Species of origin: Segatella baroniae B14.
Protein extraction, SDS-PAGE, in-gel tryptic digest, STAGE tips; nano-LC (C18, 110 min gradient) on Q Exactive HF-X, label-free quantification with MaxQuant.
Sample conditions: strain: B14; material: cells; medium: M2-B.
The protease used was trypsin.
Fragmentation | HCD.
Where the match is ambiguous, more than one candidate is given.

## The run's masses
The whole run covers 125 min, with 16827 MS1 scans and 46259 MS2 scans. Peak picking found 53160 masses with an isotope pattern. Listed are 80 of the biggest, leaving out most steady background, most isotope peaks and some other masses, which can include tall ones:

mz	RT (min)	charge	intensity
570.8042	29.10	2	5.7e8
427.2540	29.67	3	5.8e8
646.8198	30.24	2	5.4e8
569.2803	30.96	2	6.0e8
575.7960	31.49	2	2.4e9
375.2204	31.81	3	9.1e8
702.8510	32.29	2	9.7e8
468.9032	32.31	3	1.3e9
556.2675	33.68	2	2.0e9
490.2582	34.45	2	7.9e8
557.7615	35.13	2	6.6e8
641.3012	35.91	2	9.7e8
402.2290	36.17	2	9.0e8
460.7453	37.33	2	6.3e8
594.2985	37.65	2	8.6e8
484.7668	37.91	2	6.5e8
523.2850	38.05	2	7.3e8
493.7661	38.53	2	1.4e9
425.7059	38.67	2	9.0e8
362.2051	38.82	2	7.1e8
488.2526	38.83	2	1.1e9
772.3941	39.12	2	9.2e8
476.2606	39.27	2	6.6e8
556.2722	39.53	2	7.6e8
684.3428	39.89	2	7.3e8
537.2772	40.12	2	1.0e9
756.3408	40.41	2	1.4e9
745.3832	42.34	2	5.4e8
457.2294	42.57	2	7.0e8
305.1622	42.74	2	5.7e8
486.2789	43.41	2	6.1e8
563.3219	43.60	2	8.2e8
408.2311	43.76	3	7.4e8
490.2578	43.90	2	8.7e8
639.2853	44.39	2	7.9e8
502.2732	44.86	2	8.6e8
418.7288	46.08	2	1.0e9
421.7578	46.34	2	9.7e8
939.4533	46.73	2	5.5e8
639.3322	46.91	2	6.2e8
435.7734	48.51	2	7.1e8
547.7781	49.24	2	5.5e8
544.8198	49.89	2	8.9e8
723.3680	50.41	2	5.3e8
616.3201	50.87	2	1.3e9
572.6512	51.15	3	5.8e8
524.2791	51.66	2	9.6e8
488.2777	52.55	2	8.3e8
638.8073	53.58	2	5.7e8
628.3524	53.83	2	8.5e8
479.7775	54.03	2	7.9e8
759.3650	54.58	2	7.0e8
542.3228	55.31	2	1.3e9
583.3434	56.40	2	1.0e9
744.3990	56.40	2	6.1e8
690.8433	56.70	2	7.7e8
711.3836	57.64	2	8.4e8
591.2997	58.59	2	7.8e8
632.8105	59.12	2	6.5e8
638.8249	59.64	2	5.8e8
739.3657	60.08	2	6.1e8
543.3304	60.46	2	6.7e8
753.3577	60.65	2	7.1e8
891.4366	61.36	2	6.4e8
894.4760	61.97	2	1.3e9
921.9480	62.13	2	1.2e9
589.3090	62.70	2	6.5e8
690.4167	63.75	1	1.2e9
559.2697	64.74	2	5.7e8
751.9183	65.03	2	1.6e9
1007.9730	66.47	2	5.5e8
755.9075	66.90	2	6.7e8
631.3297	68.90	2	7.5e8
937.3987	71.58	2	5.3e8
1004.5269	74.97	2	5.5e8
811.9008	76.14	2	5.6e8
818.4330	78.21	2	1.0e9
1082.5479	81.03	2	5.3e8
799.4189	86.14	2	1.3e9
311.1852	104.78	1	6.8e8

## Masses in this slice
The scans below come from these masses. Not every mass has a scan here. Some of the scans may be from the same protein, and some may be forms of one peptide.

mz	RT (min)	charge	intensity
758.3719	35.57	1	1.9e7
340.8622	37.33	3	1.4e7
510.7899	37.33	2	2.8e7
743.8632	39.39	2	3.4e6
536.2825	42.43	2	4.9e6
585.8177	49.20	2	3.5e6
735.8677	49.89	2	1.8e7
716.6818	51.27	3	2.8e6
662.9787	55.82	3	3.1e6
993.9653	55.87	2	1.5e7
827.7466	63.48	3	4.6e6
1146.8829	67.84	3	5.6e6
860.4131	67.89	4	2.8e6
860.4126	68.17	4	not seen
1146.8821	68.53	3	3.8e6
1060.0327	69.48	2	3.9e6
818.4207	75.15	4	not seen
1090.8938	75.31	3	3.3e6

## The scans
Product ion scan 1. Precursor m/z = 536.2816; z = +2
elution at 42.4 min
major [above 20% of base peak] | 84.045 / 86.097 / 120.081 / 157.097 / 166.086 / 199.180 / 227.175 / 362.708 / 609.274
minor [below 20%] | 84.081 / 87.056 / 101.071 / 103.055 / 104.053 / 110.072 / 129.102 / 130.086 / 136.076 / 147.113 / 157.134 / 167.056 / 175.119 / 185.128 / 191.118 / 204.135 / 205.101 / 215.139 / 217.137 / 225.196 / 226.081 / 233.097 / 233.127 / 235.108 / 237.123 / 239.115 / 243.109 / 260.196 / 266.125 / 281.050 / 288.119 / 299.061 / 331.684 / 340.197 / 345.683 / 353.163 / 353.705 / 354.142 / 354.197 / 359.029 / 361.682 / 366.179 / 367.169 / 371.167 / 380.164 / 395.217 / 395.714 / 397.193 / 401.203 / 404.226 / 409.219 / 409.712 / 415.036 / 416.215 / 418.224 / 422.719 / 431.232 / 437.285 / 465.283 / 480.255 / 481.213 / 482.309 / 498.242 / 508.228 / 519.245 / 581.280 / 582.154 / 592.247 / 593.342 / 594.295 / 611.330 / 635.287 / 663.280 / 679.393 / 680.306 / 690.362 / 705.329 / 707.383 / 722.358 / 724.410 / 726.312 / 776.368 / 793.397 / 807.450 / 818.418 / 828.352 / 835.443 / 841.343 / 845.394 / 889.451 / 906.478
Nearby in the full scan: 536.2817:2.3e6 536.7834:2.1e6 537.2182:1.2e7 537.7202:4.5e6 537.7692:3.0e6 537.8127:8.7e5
Matches: {"LITHQNQAF": 0.98}
Source protein: Peptidase, M16 family (PBR_0432, D8DUF2, Segatella baroniae)
Peak labels: 84.045 -> imm. Q-NH3, 86.097 -> imm. L/I, 87.056 -> imm. N, 101.071 -> imm. Q, 110.072 -> imm. H, 120.081 -> imm. F, 166.086 -> y1, 199.180 -> a2, 215.139 -> internal-IT, 227.175 -> b2, 237.123 -> y2, 239.115 -> internal-TH, 243.109 -> internal-QN, 266.125 -> internal-HQ, 345.683 -> b6-NH3++, 354.197 -> b6++, 371.167 -> internal-QNQ, 409.219 -> b7-H2O++, 409.712 -> b7-NH3++, 418.224 -> b7++, 437.285 -> a4, 465.283 -> b4, 480.255 -> internal-ITHQ, 481.213 -> internal-THQN, 508.228 -> internal-HQNQ, 593.342 -> b5, 679.393 -> a6, 690.362 -> b6-NH3, 707.383 -> b6, 807.450 -> a7, 818.418 -> b7-NH3, 835.443 -> b7, 845.394 -> y7, 889.451 -> b8-NH3, 906.478 -> b8

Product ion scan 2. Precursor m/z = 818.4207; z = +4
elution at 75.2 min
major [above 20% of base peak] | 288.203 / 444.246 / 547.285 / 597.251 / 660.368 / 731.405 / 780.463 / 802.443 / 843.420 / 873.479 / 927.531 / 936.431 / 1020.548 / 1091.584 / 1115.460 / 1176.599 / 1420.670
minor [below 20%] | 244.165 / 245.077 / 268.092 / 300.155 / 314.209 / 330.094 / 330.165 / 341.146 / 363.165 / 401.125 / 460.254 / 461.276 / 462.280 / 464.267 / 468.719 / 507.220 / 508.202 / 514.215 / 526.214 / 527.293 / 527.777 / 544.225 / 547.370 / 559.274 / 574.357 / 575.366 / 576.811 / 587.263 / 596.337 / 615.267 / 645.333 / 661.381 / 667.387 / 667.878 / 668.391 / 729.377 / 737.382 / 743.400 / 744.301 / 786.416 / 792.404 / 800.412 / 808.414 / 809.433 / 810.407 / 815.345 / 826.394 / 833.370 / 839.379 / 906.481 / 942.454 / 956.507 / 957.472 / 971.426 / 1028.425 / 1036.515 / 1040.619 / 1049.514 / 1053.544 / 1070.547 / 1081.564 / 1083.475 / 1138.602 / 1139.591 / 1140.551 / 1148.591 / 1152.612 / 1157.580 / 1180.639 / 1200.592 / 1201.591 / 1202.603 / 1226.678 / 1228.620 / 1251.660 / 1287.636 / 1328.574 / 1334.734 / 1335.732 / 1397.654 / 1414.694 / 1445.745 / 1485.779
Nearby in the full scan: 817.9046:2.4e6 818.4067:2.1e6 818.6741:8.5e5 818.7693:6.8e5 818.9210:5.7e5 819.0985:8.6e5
Matches: {"LITHQNQAFVVYAPENPSIVIPSEAEFEK": 0.90}
Source protein: Peptidase, M16 family (PBR_0432, D8DUF2, Segatella baroniae)
Peak labels: 468.719 -> y8++, 576.811 -> b10++, 743.400 -> b13++, 839.379 -> y7, 906.481 -> b8, 936.431 -> y8, 1036.515 -> b9-NH3, 1049.514 -> y9, 1053.544 -> b9, 1148.591 -> y10, 1152.612 -> b10, 1445.745 -> y13, 1485.779 -> b13

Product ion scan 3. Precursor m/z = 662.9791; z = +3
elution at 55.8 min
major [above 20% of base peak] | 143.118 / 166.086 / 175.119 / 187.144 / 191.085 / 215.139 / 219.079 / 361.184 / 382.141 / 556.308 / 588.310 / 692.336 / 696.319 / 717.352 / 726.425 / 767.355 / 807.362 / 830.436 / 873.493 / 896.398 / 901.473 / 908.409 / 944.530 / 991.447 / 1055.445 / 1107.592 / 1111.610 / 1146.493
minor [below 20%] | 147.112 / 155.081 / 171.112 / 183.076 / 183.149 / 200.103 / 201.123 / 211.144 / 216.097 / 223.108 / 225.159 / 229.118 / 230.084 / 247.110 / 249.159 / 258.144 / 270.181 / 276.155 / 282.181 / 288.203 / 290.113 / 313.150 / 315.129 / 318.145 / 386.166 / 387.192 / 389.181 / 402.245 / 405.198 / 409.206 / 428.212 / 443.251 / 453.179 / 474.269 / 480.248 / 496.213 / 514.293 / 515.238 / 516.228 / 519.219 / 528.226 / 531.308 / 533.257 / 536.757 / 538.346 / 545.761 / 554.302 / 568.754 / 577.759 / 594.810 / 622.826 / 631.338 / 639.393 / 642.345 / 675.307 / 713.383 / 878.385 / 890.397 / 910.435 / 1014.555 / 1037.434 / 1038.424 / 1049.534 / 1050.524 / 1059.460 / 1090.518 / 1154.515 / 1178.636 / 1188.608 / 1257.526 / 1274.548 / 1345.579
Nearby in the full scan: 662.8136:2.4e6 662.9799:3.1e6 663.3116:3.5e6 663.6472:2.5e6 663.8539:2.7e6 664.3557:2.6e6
Matches: {"TILDAQAQSYEAYQEEK": 0.99}
Source protein: Peptidase, M16 family (PBR_0432, D8DUF2, Segatella baroniae)
Peak labels: 147.112 -> y1, 187.144 -> a2, 215.139 -> b2, 258.144 -> y2-H2O, 276.155 -> y2, 387.192 -> y3-H2O, 405.198 -> y3, 443.251 -> b4, 516.228 -> y4-NH3, 533.257 -> y4, 642.345 -> b6, 696.319 -> y5, 713.383 -> b7, 767.355 -> y6, 878.385 -> y7-H2O, 896.398 -> y7, 1059.460 -> y8, 1146.493 -> y9, 1257.526 -> y10-NH3, 1274.548 -> y10, 1345.579 -> y11
Looks chimeric with: M[Oxidation]AYAFSTHILR (2+), giving 175.119 -> y1, 219.079 -> b2, 288.203 -> y2, 382.141 -> b3, 453.179 -> b4, 538.346 -> y4, 639.393 -> y5, 726.425 -> y6, 873.493 -> y7, 944.530 -> y8, 1107.592 -> y9, 1178.636 -> y10

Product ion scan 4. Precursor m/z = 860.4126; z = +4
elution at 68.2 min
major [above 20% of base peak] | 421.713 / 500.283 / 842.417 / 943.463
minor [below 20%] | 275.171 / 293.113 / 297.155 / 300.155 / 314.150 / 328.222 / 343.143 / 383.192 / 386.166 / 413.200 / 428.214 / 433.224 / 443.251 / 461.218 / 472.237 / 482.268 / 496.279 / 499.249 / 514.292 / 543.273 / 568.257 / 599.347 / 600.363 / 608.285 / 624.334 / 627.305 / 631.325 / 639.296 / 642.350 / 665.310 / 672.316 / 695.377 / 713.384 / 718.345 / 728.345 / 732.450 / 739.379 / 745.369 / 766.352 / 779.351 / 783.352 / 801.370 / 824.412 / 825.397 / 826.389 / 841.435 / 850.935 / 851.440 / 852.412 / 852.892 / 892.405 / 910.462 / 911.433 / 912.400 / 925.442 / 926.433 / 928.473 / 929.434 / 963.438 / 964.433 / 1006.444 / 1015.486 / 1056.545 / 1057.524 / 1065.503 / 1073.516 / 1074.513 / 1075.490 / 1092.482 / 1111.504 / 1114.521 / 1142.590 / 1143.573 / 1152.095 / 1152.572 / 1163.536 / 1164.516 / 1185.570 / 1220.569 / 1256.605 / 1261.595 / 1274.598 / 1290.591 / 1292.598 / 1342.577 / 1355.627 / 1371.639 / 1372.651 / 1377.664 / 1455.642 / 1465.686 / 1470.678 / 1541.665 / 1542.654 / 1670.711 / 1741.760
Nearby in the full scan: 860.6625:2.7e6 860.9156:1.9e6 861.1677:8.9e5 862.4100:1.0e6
Relative to scan 3, the neutral mass is about 1451.71 Da heavier. The peaks in common include scan 3's b4, b6 and b7.
Matches: {"TILDAQAQSYEAYQEEKVDAELTPNMPQAGK": 0.99}
Source protein: Peptidase, M16 family (PBR_0432, D8DUF2, Segatella baroniae)
Peak labels: 275.171 -> y3, 293.113 -> internal-YE, 297.155 -> internal-PQA, 300.155 -> internal-LDA, 328.222 -> b3, 343.143 -> internal-PNM, 386.166 -> internal-DAQA, 413.200 -> y8-NH3++, 421.713 -> y8++, 428.214 -> internal-LDAQ, 443.251 -> b4, 472.237 -> y9++, 496.279 -> b5-H2O, 500.283 -> y5, 514.292 -> b5, 568.257 -> internal-PNMPQ, 624.334 -> b6-H2O, 631.325 -> y6, 639.296 -> internal-PNMPQA, 642.350 -> b6, 695.377 -> b7-H2O, 713.384 -> b7, 728.345 -> y7-NH3, 745.369 -> y7, 824.412 -> b8-NH3, 825.397 -> y8-NH3, 841.435 -> b8, 842.417 -> y8, 910.462 -> b9-H2O, 911.433 -> b9-NH3, 925.442 -> y9-H2O, 926.433 -> y9-NH3, 928.473 -> b9, 943.463 -> y9, 1056.545 -> y10, 1065.503 -> y19-H2O++, 1073.516 -> b10-H2O, 1074.513 -> y19++, 1075.490 -> y29+++, 1185.570 -> y11, 1220.569 -> b11, 1274.598 -> b12-NH3, 1290.591 -> b23-NH3++, 1371.639 -> y13, 1372.651 -> y13 13C

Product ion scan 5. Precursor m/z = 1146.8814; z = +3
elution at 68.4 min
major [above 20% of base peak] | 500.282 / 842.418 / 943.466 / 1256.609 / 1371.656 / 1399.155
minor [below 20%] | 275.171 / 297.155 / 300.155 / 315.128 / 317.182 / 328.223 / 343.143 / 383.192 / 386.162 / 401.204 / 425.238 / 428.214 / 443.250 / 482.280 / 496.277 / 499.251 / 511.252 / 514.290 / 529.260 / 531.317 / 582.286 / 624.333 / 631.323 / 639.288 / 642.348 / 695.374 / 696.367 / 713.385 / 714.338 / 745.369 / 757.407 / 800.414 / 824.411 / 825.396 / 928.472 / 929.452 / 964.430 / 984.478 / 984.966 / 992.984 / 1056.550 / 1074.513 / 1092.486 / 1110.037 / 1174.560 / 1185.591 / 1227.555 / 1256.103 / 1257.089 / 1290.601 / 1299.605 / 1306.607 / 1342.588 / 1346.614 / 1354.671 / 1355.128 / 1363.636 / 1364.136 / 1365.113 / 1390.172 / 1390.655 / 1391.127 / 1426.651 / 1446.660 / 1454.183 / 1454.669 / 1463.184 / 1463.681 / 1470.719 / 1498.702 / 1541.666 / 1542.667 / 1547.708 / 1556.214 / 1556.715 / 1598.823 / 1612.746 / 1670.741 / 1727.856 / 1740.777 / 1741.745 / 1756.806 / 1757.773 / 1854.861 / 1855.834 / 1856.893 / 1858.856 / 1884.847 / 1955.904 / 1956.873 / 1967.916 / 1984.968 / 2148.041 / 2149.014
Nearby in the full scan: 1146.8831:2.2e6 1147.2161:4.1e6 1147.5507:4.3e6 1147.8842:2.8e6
Same neutral mass as scan 4, at another charge and at about the same time. Shared peaks include scan 4's y6, y7, y8, y9, y10, y11, y13 and y19++.
Matches: {"TILDAQAQSYEAYQEEKVDAELTPNMPQAGK": 0.99}
Source protein: Peptidase, M16 family (PBR_0432, D8DUF2, Segatella baroniae)
Peak labels: 275.171 -> y3, 297.155 -> internal-PQA, 300.155 -> internal-LDA, 315.128 -> internal-DAQ, 328.223 -> b3, 343.143 -> internal-PNM, 425.238 -> b4-H2O, 428.214 -> internal-LDAQ, 443.250 -> b4, 496.277 -> b5-H2O, 500.282 -> y5, 514.290 -> b5, 624.333 -> b6-H2O, 631.323 -> y6, 639.288 -> internal-PNMPQA, 642.348 -> b6, 695.374 -> b7-H2O, 713.385 -> b7, 745.369 -> y7, 824.411 -> b8-NH3, 825.396 -> y8-NH3, 842.418 -> y8, 928.472 -> b9, 943.466 -> y9, 984.478 -> y18-NH3++, 984.966 -> b17++, 992.984 -> y18++, 1056.550 -> y10, 1074.513 -> y19++, 1110.037 -> y20++, 1174.560 -> y21++, 1185.591 -> y11, 1256.103 -> y22++, 1290.601 -> b23-NH3++, 1299.605 -> y23++, 1355.128 -> y24-NH3++, 1363.636 -> y24++, 1364.136 -> y24++ 13C, 1371.656 -> y13, 1390.655 -> y25-NH3++, 1399.155 -> y25++, 1454.183 -> y26-H2O++, 1454.669 -> b13, 1463.184 -> y26++, 1463.681 -> y26++ 13C, 1470.719 -> y14, 1498.702 -> y27++, 1547.708 -> y28-NH3++, 1556.214 -> y28++, 1556.715 -> y28++ 13C, 1598.823 -> y15, 1612.746 -> y29++, 1727.856 -> y16, 1856.893 -> y17, 1967.916 -> y18-NH3, 1984.968 -> y18, 2148.041 -> y19

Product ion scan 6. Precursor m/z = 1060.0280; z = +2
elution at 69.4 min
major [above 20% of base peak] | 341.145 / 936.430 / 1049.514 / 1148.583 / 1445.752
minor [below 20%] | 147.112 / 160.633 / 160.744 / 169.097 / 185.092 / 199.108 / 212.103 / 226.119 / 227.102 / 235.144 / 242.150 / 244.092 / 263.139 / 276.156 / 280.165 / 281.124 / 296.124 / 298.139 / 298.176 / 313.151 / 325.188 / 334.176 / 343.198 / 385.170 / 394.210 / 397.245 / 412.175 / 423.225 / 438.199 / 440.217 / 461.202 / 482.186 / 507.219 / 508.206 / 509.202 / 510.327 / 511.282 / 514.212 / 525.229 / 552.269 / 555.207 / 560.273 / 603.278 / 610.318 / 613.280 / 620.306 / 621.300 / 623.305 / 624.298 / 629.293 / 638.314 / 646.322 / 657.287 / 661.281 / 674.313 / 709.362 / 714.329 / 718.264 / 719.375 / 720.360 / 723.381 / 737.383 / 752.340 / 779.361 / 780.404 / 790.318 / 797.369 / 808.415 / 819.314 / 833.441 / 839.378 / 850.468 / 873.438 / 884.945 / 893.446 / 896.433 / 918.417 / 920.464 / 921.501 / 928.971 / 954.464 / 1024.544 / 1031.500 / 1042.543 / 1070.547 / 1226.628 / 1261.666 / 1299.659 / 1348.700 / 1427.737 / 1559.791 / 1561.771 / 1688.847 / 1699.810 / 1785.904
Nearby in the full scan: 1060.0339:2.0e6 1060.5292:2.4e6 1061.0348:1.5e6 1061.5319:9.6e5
Compared with scan 2, this peptide measures about 1151.61 Da lighter. The peaks in common include that scan's y7, y8, y9, y10 and y13. Moved by the same mass: scan 2's b13 to 334.176 (b3 here).
Matches: {"VYAPENPSIVIPSEAEFEK": 0.99}
Source protein: Peptidase, M16 family (PBR_0432, D8DUF2, Segatella baroniae)
Peak labels: 147.112 -> y1, 169.097 -> internal-AP, 185.092 -> internal-PS, 199.108 -> internal-PE-CO, 212.103 -> internal-NP, 227.102 -> internal-PE, 235.144 -> a2, 244.092 -> internal-EN, 263.139 -> b2, 276.156 -> y2, 280.165 -> internal-PSI-H2O, 298.139 -> internal-APE, 298.176 -> internal-PSI, 334.176 -> b3, 341.145 -> internal-PEN, 385.170 -> internal-PSEA, 397.245 -> internal-PSIV, 423.225 -> y3, 438.199 -> internal-PENP, 461.202 -> internal-YAPE, 510.327 -> internal-PSIVI, 514.212 -> internal-PSEAE, 525.229 -> internal-PENPS, 552.269 -> y4, 560.273 -> b5, 623.305 -> y5, 638.314 -> internal-PENPSI, 646.322 -> a6, 657.287 -> b6-NH3, 661.281 -> internal-PSEAEF, 674.313 -> b6, 723.381 -> y13++, 752.340 -> y6, 780.404 -> y14++, 839.378 -> y7, 884.945 -> y16-NH3++, 893.446 -> y16++, 918.417 -> y8-H2O, 920.464 -> y17-NH3++, 928.971 -> y17++, 936.430 -> y8, 954.464 -> b9-NH3, 1031.500 -> y9-H2O, 1049.514 -> y9, 1070.547 -> b10, 1148.583 -> y10, 1261.666 -> y11, 1348.700 -> y12, 1427.737 -> y13-H2O, 1445.752 -> y13, 1559.791 -> y14, 1688.847 -> y15, 1785.904 -> y16

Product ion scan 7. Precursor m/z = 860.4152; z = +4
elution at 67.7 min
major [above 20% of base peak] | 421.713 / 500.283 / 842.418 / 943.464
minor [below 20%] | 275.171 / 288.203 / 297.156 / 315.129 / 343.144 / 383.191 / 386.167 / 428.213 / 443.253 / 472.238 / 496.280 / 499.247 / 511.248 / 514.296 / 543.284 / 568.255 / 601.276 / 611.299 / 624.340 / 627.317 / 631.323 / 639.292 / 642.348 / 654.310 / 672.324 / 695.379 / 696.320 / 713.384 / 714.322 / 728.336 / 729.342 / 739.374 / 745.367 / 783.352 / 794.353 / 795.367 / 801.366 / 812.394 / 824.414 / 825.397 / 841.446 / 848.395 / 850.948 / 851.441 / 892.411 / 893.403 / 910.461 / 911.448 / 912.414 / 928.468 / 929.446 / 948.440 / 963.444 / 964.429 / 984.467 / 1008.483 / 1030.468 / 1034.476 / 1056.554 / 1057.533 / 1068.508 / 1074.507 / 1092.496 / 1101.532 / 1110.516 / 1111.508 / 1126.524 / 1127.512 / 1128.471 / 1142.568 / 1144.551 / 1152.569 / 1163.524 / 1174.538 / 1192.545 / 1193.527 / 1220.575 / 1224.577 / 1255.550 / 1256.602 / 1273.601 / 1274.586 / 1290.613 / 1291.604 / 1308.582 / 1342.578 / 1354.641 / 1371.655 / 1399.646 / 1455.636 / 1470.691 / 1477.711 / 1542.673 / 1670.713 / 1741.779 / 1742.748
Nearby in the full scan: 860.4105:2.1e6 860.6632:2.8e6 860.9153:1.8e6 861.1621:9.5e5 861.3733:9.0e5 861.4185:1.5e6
Same neutral mass as scan 5, at another charge. Recurring here: that scan's y6, y7, y8, y9, y10, y13, y19++ and y21++.
Matches: {"TILDAQAQSYEAYQEEKVDAELTPNMPQAGK": 0.99}
Source protein: Peptidase, M16 family (PBR_0432, D8DUF2, Segatella baroniae)
Peak labels: 275.171 -> y3, 297.156 -> internal-PQA, 315.129 -> internal-DAQ, 343.144 -> internal-PNM, 386.167 -> internal-DAQA, 421.713 -> y8++, 428.213 -> internal-LDAQ, 443.253 -> b4, 472.238 -> y9++, 496.280 -> b5-H2O, 500.283 -> y5, 514.296 -> b5, 568.255 -> internal-PNMPQ, 624.340 -> b6-H2O, 631.323 -> y6, 639.292 -> internal-PNMPQA, 642.348 -> b6, 695.379 -> b7-H2O, 713.384 -> b7, 728.336 -> y7-NH3, 745.367 -> y7, 824.414 -> b8-NH3, 825.397 -> y8-NH3, 841.446 -> b8, 842.418 -> y8, 910.461 -> b9-H2O, 911.448 -> b9-NH3, 928.468 -> b9, 943.464 -> y9, 984.467 -> y18-NH3++, 1056.554 -> y10, 1074.507 -> y19++, 1101.532 -> y20-NH3++, 1127.512 -> b20++, 1174.538 -> y21++, 1220.575 -> b11, 1273.601 -> b12-H2O, 1274.586 -> b12-NH3, 1290.613 -> b23-NH3++, 1291.604 -> b12, 1354.641 -> y13-NH3, 1371.655 -> y13

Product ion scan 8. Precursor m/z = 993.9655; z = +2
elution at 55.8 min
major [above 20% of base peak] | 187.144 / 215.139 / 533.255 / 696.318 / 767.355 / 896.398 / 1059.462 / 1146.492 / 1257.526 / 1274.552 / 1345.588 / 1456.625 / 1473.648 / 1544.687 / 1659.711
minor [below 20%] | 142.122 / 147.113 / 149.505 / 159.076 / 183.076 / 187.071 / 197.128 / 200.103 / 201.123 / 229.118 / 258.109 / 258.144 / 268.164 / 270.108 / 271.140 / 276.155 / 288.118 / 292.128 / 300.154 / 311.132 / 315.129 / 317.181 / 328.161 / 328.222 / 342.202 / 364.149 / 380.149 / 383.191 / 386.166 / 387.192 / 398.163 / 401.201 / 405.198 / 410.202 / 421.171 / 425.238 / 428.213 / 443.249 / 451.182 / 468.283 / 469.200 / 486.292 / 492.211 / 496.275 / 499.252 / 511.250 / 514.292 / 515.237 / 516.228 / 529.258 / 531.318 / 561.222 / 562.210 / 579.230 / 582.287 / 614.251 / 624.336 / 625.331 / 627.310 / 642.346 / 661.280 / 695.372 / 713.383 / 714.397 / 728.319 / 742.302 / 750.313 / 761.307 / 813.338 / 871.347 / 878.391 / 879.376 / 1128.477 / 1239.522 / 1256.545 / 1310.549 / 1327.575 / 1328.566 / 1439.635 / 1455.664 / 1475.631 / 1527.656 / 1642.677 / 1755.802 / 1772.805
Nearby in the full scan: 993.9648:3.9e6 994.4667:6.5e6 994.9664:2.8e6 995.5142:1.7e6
Same neutral mass as scan 3, at another charge and at about the same time. Recurring here: that scan's y4, y5, y6, y7, y8, y9, y10 and y11.
Matches: {"TILDAQAQSYEAYQEEK": 0.99}
Source protein: Peptidase, M16 family (PBR_0432, D8DUF2, Segatella baroniae)
Peak labels: 147.113 -> y1, 159.076 -> internal-DA-CO, 187.071 -> internal-DA, 187.144 -> a2, 197.128 -> b2-H2O, 200.103 -> internal-AQ, 201.123 -> internal-LD-CO, 215.139 -> b2, 229.118 -> internal-LD, 258.109 -> internal-QE, 258.144 -> y2-H2O, 271.140 -> internal-AQA, 276.155 -> y2, 292.128 -> internal-YQ, 300.154 -> internal-LDA, 315.129 -> internal-DAQ, 328.161 -> internal-QAQ, 328.222 -> b3, 342.202 -> internal-ILD, 364.149 -> internal-YEA, 386.166 -> internal-DAQA, 405.198 -> y3, 421.171 -> internal-YQE, 425.238 -> b4-H2O, 428.213 -> internal-LDAQ, 443.249 -> b4, 451.182 -> internal-SYEA, 486.292 -> a5, 492.211 -> internal-EAYQ, 496.275 -> b5-H2O, 514.292 -> b5, 516.228 -> y4-NH3, 533.255 -> y4, 624.336 -> b6-H2O, 642.346 -> b6, 695.372 -> b7-H2O, 696.318 -> y5, 713.383 -> b7, 728.319 -> y12-H2O++, 767.355 -> y6, 878.391 -> y7-H2O, 879.376 -> y7-NH3, 896.398 -> y7, 1059.462 -> y8, 1128.477 -> y9-H2O, 1146.492 -> y9, 1256.545 -> y10-H2O, 1257.526 -> y10-NH3, 1274.552 -> y10, 1327.575 -> y11-H2O, 1328.566 -> y11-NH3, 1345.588 -> y11, 1456.625 -> y12-NH3, 1473.648 -> y12, 1527.656 -> y13-NH3, 1544.687 -> y13, 1642.677 -> y14-NH3, 1659.711 -> y14, 1772.805 -> y15

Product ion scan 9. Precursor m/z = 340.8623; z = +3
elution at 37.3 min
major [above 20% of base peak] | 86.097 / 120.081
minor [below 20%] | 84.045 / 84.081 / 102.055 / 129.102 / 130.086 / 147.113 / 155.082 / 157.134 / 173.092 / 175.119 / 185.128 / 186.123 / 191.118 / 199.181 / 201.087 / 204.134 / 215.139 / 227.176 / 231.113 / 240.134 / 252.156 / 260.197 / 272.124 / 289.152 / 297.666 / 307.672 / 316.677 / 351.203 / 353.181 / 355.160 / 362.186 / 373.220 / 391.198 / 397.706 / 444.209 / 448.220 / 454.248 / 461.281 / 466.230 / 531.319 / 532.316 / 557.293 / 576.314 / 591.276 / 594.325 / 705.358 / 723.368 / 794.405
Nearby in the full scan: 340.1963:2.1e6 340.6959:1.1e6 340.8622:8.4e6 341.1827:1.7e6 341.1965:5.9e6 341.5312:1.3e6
Matches: {"IIAEKDFGK": 0.99}
Source protein: Peptidase, M16 family (PBR_0432, D8DUF2, Segatella baroniae)
Peak labels: 84.045 -> imm. E-H2O, 84.081 -> imm. K-NH3, 86.097 -> imm. L/I, 102.055 -> imm. E, 120.081 -> imm. F, 129.102 -> y1-H2O, 130.086 -> y1-NH3, 147.113 -> y1, 157.134 -> internal-IA-CO, 173.092 -> internal-AE-CO, 185.128 -> internal-IA, 186.123 -> y2-H2O, 199.181 -> a2, 201.087 -> internal-AE, 204.134 -> y2, 227.176 -> b2, 289.152 -> y5-NH3++, 297.666 -> y5++, 351.203 -> y3, 353.181 -> y6-H2O++, 362.186 -> y6++, 391.198 -> internal-KDF, 397.706 -> y7++, 444.209 -> internal-AEKD, 448.220 -> y4-H2O, 454.248 -> y8++, 466.230 -> y4, 576.314 -> y5-H2O, 594.325 -> y5, 705.358 -> y6-H2O, 723.368 -> y6, 794.405 -> y7

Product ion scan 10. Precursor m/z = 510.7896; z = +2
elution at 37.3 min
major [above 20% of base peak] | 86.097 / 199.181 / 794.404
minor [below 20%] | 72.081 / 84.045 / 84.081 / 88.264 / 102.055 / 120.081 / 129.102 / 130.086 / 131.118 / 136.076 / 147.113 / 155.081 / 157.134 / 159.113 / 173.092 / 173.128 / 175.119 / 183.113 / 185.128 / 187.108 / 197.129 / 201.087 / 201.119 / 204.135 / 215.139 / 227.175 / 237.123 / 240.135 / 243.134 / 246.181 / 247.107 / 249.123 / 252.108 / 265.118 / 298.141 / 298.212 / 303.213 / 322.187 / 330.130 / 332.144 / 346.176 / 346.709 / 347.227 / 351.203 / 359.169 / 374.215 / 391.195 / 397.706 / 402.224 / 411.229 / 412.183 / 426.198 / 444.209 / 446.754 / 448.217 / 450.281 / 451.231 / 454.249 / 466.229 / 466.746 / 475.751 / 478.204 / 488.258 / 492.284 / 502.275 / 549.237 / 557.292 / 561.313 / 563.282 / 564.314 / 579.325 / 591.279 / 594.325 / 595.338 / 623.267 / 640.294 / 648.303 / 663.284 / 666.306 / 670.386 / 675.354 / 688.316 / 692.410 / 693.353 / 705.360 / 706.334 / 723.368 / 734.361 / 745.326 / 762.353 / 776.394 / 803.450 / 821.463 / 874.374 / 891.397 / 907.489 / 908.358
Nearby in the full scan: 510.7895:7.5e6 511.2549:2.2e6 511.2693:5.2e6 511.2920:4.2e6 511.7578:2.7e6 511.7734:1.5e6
The same neutral mass as scan 9, at another charge and at about the same time. Shared peaks include scan 9's y2, y3, y4, y5, y6, y7, y7++ and y8++.
Matches: {"IIAEKDFGK": 0.99}
Source protein: Peptidase, M16 family (PBR_0432, D8DUF2, Segatella baroniae)
Peak labels: 84.045 -> imm. E-H2O, 84.081 -> imm. K-NH3, 86.097 -> imm. L/I, 102.055 -> imm. E, 120.081 -> imm. F, 129.102 -> y1-H2O, 130.086 -> y1-NH3, 147.113 -> y1, 157.134 -> internal-IA-CO, 185.128 -> internal-IA, 187.108 -> y2-NH3, 199.181 -> a2, 204.135 -> y2, 227.175 -> b2, 298.212 -> b3, 351.203 -> y3, 391.195 -> internal-KDF, 397.706 -> y7++, 444.209 -> internal-AEKD, 448.217 -> y4-H2O, 454.249 -> y8++, 466.229 -> y4, 502.275 -> precursor-NH3++, 594.325 -> y5, 705.360 -> y6-H2O, 723.368 -> y6, 776.394 -> y7-H2O, 794.404 -> y7, 907.489 -> y8
Looks chimeric with: AEEIEFRK (2+), giving 201.087 -> b2, 303.213 -> y2, 330.130 -> b3, 450.281 -> y3, 579.325 -> y4, 692.410 -> y5

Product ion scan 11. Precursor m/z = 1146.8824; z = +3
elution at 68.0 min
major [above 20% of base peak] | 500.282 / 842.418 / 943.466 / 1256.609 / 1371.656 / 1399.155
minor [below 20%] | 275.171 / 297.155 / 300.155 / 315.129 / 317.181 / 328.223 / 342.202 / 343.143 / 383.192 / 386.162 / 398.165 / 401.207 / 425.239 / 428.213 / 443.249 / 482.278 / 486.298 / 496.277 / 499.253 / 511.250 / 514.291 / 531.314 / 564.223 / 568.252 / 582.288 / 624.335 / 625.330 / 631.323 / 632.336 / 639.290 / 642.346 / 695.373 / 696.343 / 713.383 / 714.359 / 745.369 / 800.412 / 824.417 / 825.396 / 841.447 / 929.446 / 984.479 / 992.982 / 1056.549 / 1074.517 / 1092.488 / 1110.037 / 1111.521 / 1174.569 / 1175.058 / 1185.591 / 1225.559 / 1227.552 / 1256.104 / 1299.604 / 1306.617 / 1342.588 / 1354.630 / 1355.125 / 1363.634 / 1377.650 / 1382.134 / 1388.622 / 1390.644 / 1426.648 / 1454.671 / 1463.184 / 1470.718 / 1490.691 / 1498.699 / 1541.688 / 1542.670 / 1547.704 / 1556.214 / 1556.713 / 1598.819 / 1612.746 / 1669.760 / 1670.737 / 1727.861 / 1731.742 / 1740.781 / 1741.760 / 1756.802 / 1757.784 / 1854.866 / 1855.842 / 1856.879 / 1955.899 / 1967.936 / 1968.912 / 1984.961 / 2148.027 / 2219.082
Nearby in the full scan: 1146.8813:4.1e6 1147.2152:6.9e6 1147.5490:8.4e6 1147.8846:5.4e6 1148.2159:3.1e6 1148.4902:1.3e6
Same precursor as scan 5 and at about the same time. The peaks in common include scan 5's y20++, y23++, y24++, y25++, y26++, y27++, y28++ and y29++.
Matches: {"TILDAQAQSYEAYQEEKVDAELTPNMPQAGK": 0.99}
Source protein: Peptidase, M16 family (PBR_0432, D8DUF2, Segatella baroniae)
Peak labels: 275.171 -> y3, 297.155 -> internal-PQA, 300.155 -> internal-LDA, 315.129 -> internal-DAQ, 328.223 -> b3, 342.202 -> internal-ILD, 343.143 -> internal-PNM, 425.239 -> b4-H2O, 428.213 -> internal-LDAQ, 443.249 -> b4, 496.277 -> b5-H2O, 500.282 -> y5, 514.291 -> b5, 568.252 -> internal-PNMPQ, 624.335 -> b6-H2O, 631.323 -> y6, 639.290 -> internal-PNMPQA, 642.346 -> b6, 695.373 -> b7-H2O, 713.383 -> b7, 745.369 -> y7, 824.417 -> b8-NH3, 825.396 -> y8-NH3, 841.447 -> b8, 842.418 -> y8, 943.466 -> y9, 984.479 -> y18-NH3++, 992.982 -> y18++, 1056.549 -> y10, 1074.517 -> y19++, 1110.037 -> y20++, 1185.591 -> y11, 1299.604 -> y23++, 1354.630 -> y13-NH3, 1355.125 -> y24-NH3++, 1363.634 -> y24++, 1371.656 -> y13, 1390.644 -> y25-NH3++, 1399.155 -> y25++, 1454.671 -> b13, 1463.184 -> y26++, 1470.718 -> y14, 1498.699 -> y27++, 1547.704 -> y28-NH3++, 1556.214 -> y28++, 1556.713 -> y28++ 13C, 1598.819 -> y15, 1612.746 -> y29++, 1727.861 -> y16, 1967.936 -> y18-NH3, 1968.912 -> b17, 1984.961 -> y18, 2148.027 -> y19, 2219.082 -> y20

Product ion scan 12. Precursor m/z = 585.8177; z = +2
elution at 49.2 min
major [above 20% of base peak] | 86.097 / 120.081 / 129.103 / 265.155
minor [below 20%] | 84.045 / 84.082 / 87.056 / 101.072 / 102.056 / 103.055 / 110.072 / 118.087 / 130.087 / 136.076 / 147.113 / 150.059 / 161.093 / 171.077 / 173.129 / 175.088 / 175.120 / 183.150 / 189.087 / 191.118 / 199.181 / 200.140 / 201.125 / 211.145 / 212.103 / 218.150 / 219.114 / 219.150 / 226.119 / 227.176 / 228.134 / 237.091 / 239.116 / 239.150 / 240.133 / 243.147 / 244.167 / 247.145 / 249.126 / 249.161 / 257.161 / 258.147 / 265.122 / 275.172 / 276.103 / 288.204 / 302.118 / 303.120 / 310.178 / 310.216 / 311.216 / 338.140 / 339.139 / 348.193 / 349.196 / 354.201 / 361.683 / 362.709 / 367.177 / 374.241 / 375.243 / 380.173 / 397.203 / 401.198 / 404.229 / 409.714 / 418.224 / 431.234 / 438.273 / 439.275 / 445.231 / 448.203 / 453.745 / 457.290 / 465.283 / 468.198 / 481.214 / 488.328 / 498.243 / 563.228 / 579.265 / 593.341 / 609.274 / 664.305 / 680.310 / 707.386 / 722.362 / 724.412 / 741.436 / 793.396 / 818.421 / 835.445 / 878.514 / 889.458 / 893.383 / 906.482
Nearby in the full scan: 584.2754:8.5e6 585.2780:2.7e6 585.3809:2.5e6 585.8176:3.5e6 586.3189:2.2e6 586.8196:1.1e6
Relative to scan 1, the neutral mass is about 99.07 Da heavier. Recurring here: that scan's b2, b4, b5, b6, b7, b7++ and b8. Moved by the same mass: scan 1's y1 to 265.155 (y2 here).
Matches: {"LITHQNQAFV": 0.99}
Source protein: Peptidase, M16 family (PBR_0432, D8DUF2, Segatella baroniae)
Peak labels: 84.045 -> imm. Q-NH3, 86.097 -> imm. L/I, 87.056 -> imm. N, 101.072 -> imm. Q, 110.072 -> imm. H, 118.087 -> y1, 120.081 -> imm. F, 199.181 -> a2, 227.176 -> b2, 247.145 -> y2-H2O, 265.155 -> y2, 310.216 -> b3-H2O, 409.714 -> b7-NH3++, 418.224 -> b7++, 445.231 -> b8-NH3++, 453.745 -> b8++, 465.283 -> b4, 481.214 -> internal-THQN, 593.341 -> b5, 707.386 -> b6, 818.421 -> b7-NH3, 835.445 -> b7, 889.458 -> b8-NH3, 906.482 -> b8

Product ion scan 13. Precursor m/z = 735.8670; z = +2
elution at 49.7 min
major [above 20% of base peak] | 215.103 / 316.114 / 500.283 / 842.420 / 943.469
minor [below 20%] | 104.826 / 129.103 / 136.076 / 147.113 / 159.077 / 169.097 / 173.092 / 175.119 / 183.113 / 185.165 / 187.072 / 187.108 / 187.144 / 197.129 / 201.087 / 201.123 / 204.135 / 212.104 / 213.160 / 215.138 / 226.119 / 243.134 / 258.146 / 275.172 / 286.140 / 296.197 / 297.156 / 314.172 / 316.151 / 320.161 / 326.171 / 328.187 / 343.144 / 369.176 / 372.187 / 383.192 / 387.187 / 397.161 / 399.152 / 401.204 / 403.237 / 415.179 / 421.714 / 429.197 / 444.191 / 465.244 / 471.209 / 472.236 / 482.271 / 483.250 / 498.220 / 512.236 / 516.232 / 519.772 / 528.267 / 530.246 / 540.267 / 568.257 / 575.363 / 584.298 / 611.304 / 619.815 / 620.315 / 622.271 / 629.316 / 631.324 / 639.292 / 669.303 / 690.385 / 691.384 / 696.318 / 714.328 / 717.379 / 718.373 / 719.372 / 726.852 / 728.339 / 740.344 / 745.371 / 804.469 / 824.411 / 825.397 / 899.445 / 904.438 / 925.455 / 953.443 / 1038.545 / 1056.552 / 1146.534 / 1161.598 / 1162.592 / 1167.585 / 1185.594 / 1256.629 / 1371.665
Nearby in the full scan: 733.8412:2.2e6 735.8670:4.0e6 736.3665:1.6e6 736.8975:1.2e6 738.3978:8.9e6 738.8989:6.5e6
Relative to scan 4, the neutral mass is about 1967.90 Da lighter. Recurring here: scan 4's y7, y8, y8++, y9, y9++, y10, y11 and y13.
Matches: {"VDAELTPNMPQAGK": 0.99}
Source protein: Peptidase, M16 family (PBR_0432, D8DUF2, Segatella baroniae)
Peak labels: 129.103 -> y1-H2O, 147.113 -> y1, 159.077 -> internal-DA-CO, 173.092 -> internal-AE-CO, 187.072 -> internal-DA, 187.108 -> a2, 187.144 -> internal-LT-CO, 197.129 -> internal-LT-H2O, 201.087 -> internal-AE, 204.135 -> y2, 212.104 -> internal-PN, 215.103 -> b2, 215.138 -> internal-LT, 226.119 -> internal-PQ, 243.134 -> internal-EL, 258.146 -> a3, 275.172 -> y3, 286.140 -> b3, 297.156 -> internal-PQA, 314.172 -> internal-AEL, 316.114 -> internal-DAE, 343.144 -> internal-PNM, 387.187 -> a4, 415.179 -> b4, 421.714 -> y8++, 429.197 -> internal-DAEL, 444.191 -> internal-TPNM, 472.236 -> y9++, 500.283 -> y5, 519.772 -> y10-H2O++, 528.267 -> b5, 568.257 -> internal-PNMPQ, 584.298 -> y11-H2O++, 611.304 -> b6-H2O, 619.815 -> y12-H2O++, 620.315 -> y12-H2O++ 13C, 629.316 -> b6, 631.324 -> y6, 639.292 -> internal-PNMPQA, 728.339 -> y7-NH3, 745.371 -> y7, 825.397 -> y8-NH3, 842.420 -> y8, 925.455 -> y9-H2O, 943.469 -> y9, 953.443 -> b9-H2O, 1038.545 -> y10-H2O, 1056.552 -> y10, 1167.585 -> y11-H2O, 1185.594 -> y11, 1256.629 -> y12, 1371.665 -> y13

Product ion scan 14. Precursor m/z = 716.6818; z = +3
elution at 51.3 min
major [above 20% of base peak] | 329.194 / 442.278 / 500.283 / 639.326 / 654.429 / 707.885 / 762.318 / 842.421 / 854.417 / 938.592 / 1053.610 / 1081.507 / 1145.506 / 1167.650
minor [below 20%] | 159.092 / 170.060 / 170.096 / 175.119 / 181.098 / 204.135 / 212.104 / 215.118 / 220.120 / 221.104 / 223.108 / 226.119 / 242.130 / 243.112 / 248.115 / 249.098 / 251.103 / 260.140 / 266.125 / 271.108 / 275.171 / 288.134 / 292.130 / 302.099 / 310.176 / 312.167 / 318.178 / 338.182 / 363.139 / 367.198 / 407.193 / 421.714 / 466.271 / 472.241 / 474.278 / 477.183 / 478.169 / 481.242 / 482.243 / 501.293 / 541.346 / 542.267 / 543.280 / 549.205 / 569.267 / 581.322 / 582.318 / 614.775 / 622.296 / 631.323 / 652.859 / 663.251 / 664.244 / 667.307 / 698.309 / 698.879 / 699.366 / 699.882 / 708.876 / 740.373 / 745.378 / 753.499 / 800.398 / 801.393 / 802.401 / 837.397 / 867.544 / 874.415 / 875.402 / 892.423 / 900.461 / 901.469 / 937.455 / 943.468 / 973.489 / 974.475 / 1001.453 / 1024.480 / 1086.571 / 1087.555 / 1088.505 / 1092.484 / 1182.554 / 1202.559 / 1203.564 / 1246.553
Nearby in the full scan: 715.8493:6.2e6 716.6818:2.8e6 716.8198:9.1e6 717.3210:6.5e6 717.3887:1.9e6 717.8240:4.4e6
Compared with scan 13, the neutral mass is about 677.30 Da heavier. Recurring here: that scan's y2, y3, y5, y6, y8, y8++, y9 and y9++. Moved by the same mass: that scan's b4 to 1092.484 (b9 here).
Matches: {"YQEEKVDAELTPNMPQAGK": 0.90}
Source protein: Peptidase, M16 family (PBR_0432, D8DUF2, Segatella baroniae)
Peak labels: 204.135 -> y2, 242.130 -> y5-NH3++, 275.171 -> y3, 292.130 -> b2, 421.714 -> y8++, 472.241 -> y9++, 500.283 -> y5, 631.323 -> y6, 842.421 -> y8, 943.468 -> y9, 1092.484 -> b9

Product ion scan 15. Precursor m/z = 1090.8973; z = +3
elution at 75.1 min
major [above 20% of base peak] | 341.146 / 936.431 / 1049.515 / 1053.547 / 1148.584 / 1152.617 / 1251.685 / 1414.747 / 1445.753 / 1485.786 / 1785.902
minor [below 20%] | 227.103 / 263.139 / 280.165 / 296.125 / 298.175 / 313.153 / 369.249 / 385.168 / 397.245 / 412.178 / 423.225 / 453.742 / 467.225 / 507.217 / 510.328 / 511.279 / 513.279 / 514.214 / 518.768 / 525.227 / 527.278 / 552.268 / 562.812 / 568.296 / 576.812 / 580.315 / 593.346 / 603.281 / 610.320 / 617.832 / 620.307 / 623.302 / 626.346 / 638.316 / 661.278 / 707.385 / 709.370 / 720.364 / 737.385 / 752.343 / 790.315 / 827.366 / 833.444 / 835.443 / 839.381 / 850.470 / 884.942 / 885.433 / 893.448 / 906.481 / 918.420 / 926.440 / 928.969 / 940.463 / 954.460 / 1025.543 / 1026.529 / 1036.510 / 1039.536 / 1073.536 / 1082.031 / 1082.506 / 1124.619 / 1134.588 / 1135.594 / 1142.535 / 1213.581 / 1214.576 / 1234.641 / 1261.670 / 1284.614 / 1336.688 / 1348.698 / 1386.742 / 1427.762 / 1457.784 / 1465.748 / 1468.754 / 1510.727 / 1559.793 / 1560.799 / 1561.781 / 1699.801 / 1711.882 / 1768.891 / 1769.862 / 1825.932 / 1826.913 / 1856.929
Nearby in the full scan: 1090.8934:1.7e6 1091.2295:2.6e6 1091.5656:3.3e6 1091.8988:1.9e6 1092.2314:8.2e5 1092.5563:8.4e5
Same neutral mass as scan 2, at another charge and at about the same time. Shared peaks include that scan's b10, b10++, b13, y7, y8, y9, y10 and y13.
Matches: {"LITHQNQAFVVYAPENPSIVIPSEAEFEK": 0.99}
Source protein: Peptidase, M16 family (PBR_0432, D8DUF2, Segatella baroniae)
Peak labels: 227.103 -> internal-PE, 263.139 -> internal-VY, 280.165 -> internal-PSI-H2O, 298.175 -> internal-PSI, 341.146 -> internal-PEN, 397.245 -> internal-PSIV, 423.225 -> y3, 453.742 -> b8++, 510.328 -> internal-PSIVI, 514.214 -> internal-PSEAE, 518.768 -> b9-NH3++, 525.227 -> internal-PENPS, 527.278 -> b9++, 552.268 -> y4, 568.296 -> b10-NH3++, 576.812 -> b10++, 593.346 -> b5, 617.832 -> b11-NH3++, 623.302 -> y5, 626.346 -> b11++, 638.316 -> internal-PENPSI, 707.385 -> b6, 752.343 -> y6, 835.443 -> b7, 839.381 -> y7, 884.942 -> y16-NH3++, 893.448 -> y16++, 906.481 -> b8, 918.420 -> y8-H2O, 928.969 -> y17++, 936.431 -> y8, 1049.515 -> y9, 1053.547 -> b9, 1124.619 -> a10, 1135.594 -> b10-NH3, 1148.584 -> y10, 1152.617 -> b10, 1251.685 -> b11, 1261.670 -> y11, 1348.698 -> y12, 1414.747 -> b12, 1445.753 -> y13, 1457.784 -> a13, 1468.754 -> b13-NH3, 1485.786 -> b13, 1559.793 -> y14, 1560.799 -> y14 13C, 1711.882 -> b15, 1785.902 -> y16, 1825.932 -> b16, 1856.929 -> y17

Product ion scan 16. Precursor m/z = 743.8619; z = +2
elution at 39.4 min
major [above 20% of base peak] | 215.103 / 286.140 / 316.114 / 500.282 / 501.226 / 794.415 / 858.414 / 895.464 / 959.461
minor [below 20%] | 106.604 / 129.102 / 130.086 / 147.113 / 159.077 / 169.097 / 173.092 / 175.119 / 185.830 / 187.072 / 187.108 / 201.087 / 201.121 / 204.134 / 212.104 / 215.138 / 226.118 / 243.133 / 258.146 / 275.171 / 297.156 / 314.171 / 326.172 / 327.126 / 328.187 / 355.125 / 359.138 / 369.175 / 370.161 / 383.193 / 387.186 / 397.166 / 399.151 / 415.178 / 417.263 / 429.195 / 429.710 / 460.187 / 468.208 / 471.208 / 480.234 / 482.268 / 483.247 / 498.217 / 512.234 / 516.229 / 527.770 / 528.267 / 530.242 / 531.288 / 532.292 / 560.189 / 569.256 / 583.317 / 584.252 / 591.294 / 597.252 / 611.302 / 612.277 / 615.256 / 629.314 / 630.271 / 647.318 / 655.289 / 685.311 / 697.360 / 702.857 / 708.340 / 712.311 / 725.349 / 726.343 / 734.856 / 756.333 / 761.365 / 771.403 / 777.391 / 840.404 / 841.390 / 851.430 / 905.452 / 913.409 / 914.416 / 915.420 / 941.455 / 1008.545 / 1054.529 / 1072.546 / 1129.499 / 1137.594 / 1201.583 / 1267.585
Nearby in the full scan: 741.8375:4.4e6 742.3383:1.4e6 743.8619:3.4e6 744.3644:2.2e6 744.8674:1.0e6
Against scan 13, the neutral mass is about 15.99 Da heavier. The peaks in common include scan 13's b3, b4, b5, b6, y1, y2, y3 and y5. Shifted by that mass, divided by the ion's charge: scan 13's y6 to 647.318, y7 to 761.365, y8 to 858.414, y8++ to 429.710, y9 to 959.461.
Matches: {"VDAELTPNM[Oxidation]PQAGK": 0.99}
Source protein: Peptidase, M16 family (PBR_0432, D8DUF2, Segatella baroniae)
Peak labels: 129.102 -> y1-H2O, 130.086 -> y1-NH3, 147.113 -> y1, 159.077 -> internal-DA-CO, 173.092 -> internal-AE-CO, 187.072 -> internal-DA, 187.108 -> a2, 201.087 -> internal-AE, 204.134 -> y2, 212.104 -> internal-PN, 215.103 -> b2, 215.138 -> internal-LT, 226.118 -> internal-PQ, 243.133 -> internal-EL, 258.146 -> a3, 275.171 -> y3, 286.140 -> b3, 297.156 -> internal-PQA, 314.171 -> internal-AEL, 316.114 -> internal-DAE, 359.138 -> internal-PNM[Oxidation], 387.186 -> a4, 415.178 -> b4, 429.195 -> internal-DAEL, 429.710 -> y8++, 460.187 -> internal-TPNM[Oxidation], 480.234 -> y9++, 500.282 -> y5, 527.770 -> y10-H2O++, 528.267 -> b5, 583.317 -> y6-CH4SO, 584.252 -> internal-PNM[Oxidation]PQ, 611.302 -> b6-H2O, 629.314 -> b6, 647.318 -> y6, 655.289 -> internal-PNM[Oxidation]PQA, 697.360 -> y7-CH4SO, 734.856 -> precursor-H2O++, 761.365 -> y7, 794.415 -> y8-CH4SO, 840.404 -> b8, 841.390 -> y8-NH3, 858.414 -> y8, 895.464 -> y9-CH4SO, 941.455 -> y9-H2O, 959.461 -> y9, 1008.545 -> y10-CH4SO, 1054.529 -> y10-H2O, 1072.546 -> y10, 1137.594 -> y11-CH4SO, 1201.583 -> y11

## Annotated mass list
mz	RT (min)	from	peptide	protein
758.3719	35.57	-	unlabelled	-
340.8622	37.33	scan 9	IIAEKDFGK	Peptidase, M16 family (D8DUF2)
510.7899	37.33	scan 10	IIAEKDFGK	Peptidase, M16 family (D8DUF2)
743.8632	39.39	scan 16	VDAELTPNM[Oxidation]PQAGK	Peptidase, M16 family (D8DUF2)
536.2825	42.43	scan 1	LITHQNQAF	Peptidase, M16 family (D8DUF2)
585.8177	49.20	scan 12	LITHQNQAFV	Peptidase, M16 family (D8DUF2)
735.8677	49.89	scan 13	VDAELTPNMPQAGK	Peptidase, M16 family (D8DUF2)
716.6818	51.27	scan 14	YQEEKVDAELTPNMPQAGK	Peptidase, M16 family (D8DUF2)
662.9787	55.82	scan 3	TILDAQAQSYEAYQEEK	Peptidase, M16 family (D8DUF2)
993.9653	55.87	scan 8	TILDAQAQSYEAYQEEK	Peptidase, M16 family (D8DUF2)
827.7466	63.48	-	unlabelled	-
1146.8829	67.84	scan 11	TILDAQAQSYEAYQEEKVDAELTPNMPQAGK	Peptidase, M16 family (D8DUF2)
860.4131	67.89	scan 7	TILDAQAQSYEAYQEEKVDAELTPNMPQAGK	Peptidase, M16 family (D8DUF2)
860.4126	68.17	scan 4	TILDAQAQSYEAYQEEKVDAELTPNMPQAGK	Peptidase, M16 family (D8DUF2)
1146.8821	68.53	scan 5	TILDAQAQSYEAYQEEKVDAELTPNMPQAGK	Peptidase, M16 family (D8DUF2)
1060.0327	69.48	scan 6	VYAPENPSIVIPSEAEFEK	Peptidase, M16 family (D8DUF2)
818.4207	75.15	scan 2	LITHQNQAFVVYAPENPSIVIPSEAEFEK	Peptidase, M16 family (D8DUF2)
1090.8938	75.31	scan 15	LITHQNQAFVVYAPENPSIVIPSEAEFEK	Peptidase, M16 family (D8DUF2)

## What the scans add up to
- Scans 1, 2, 3, 4, 5, 6, 7, 8, 9, 10, 11, 12, 13, 14, 15 and 16: 9 peptides of Peptidase, M16 family (PBR_0432, D8DUF2, Segatella baroniae). These scans cover residues 451-519 of its 940 residues.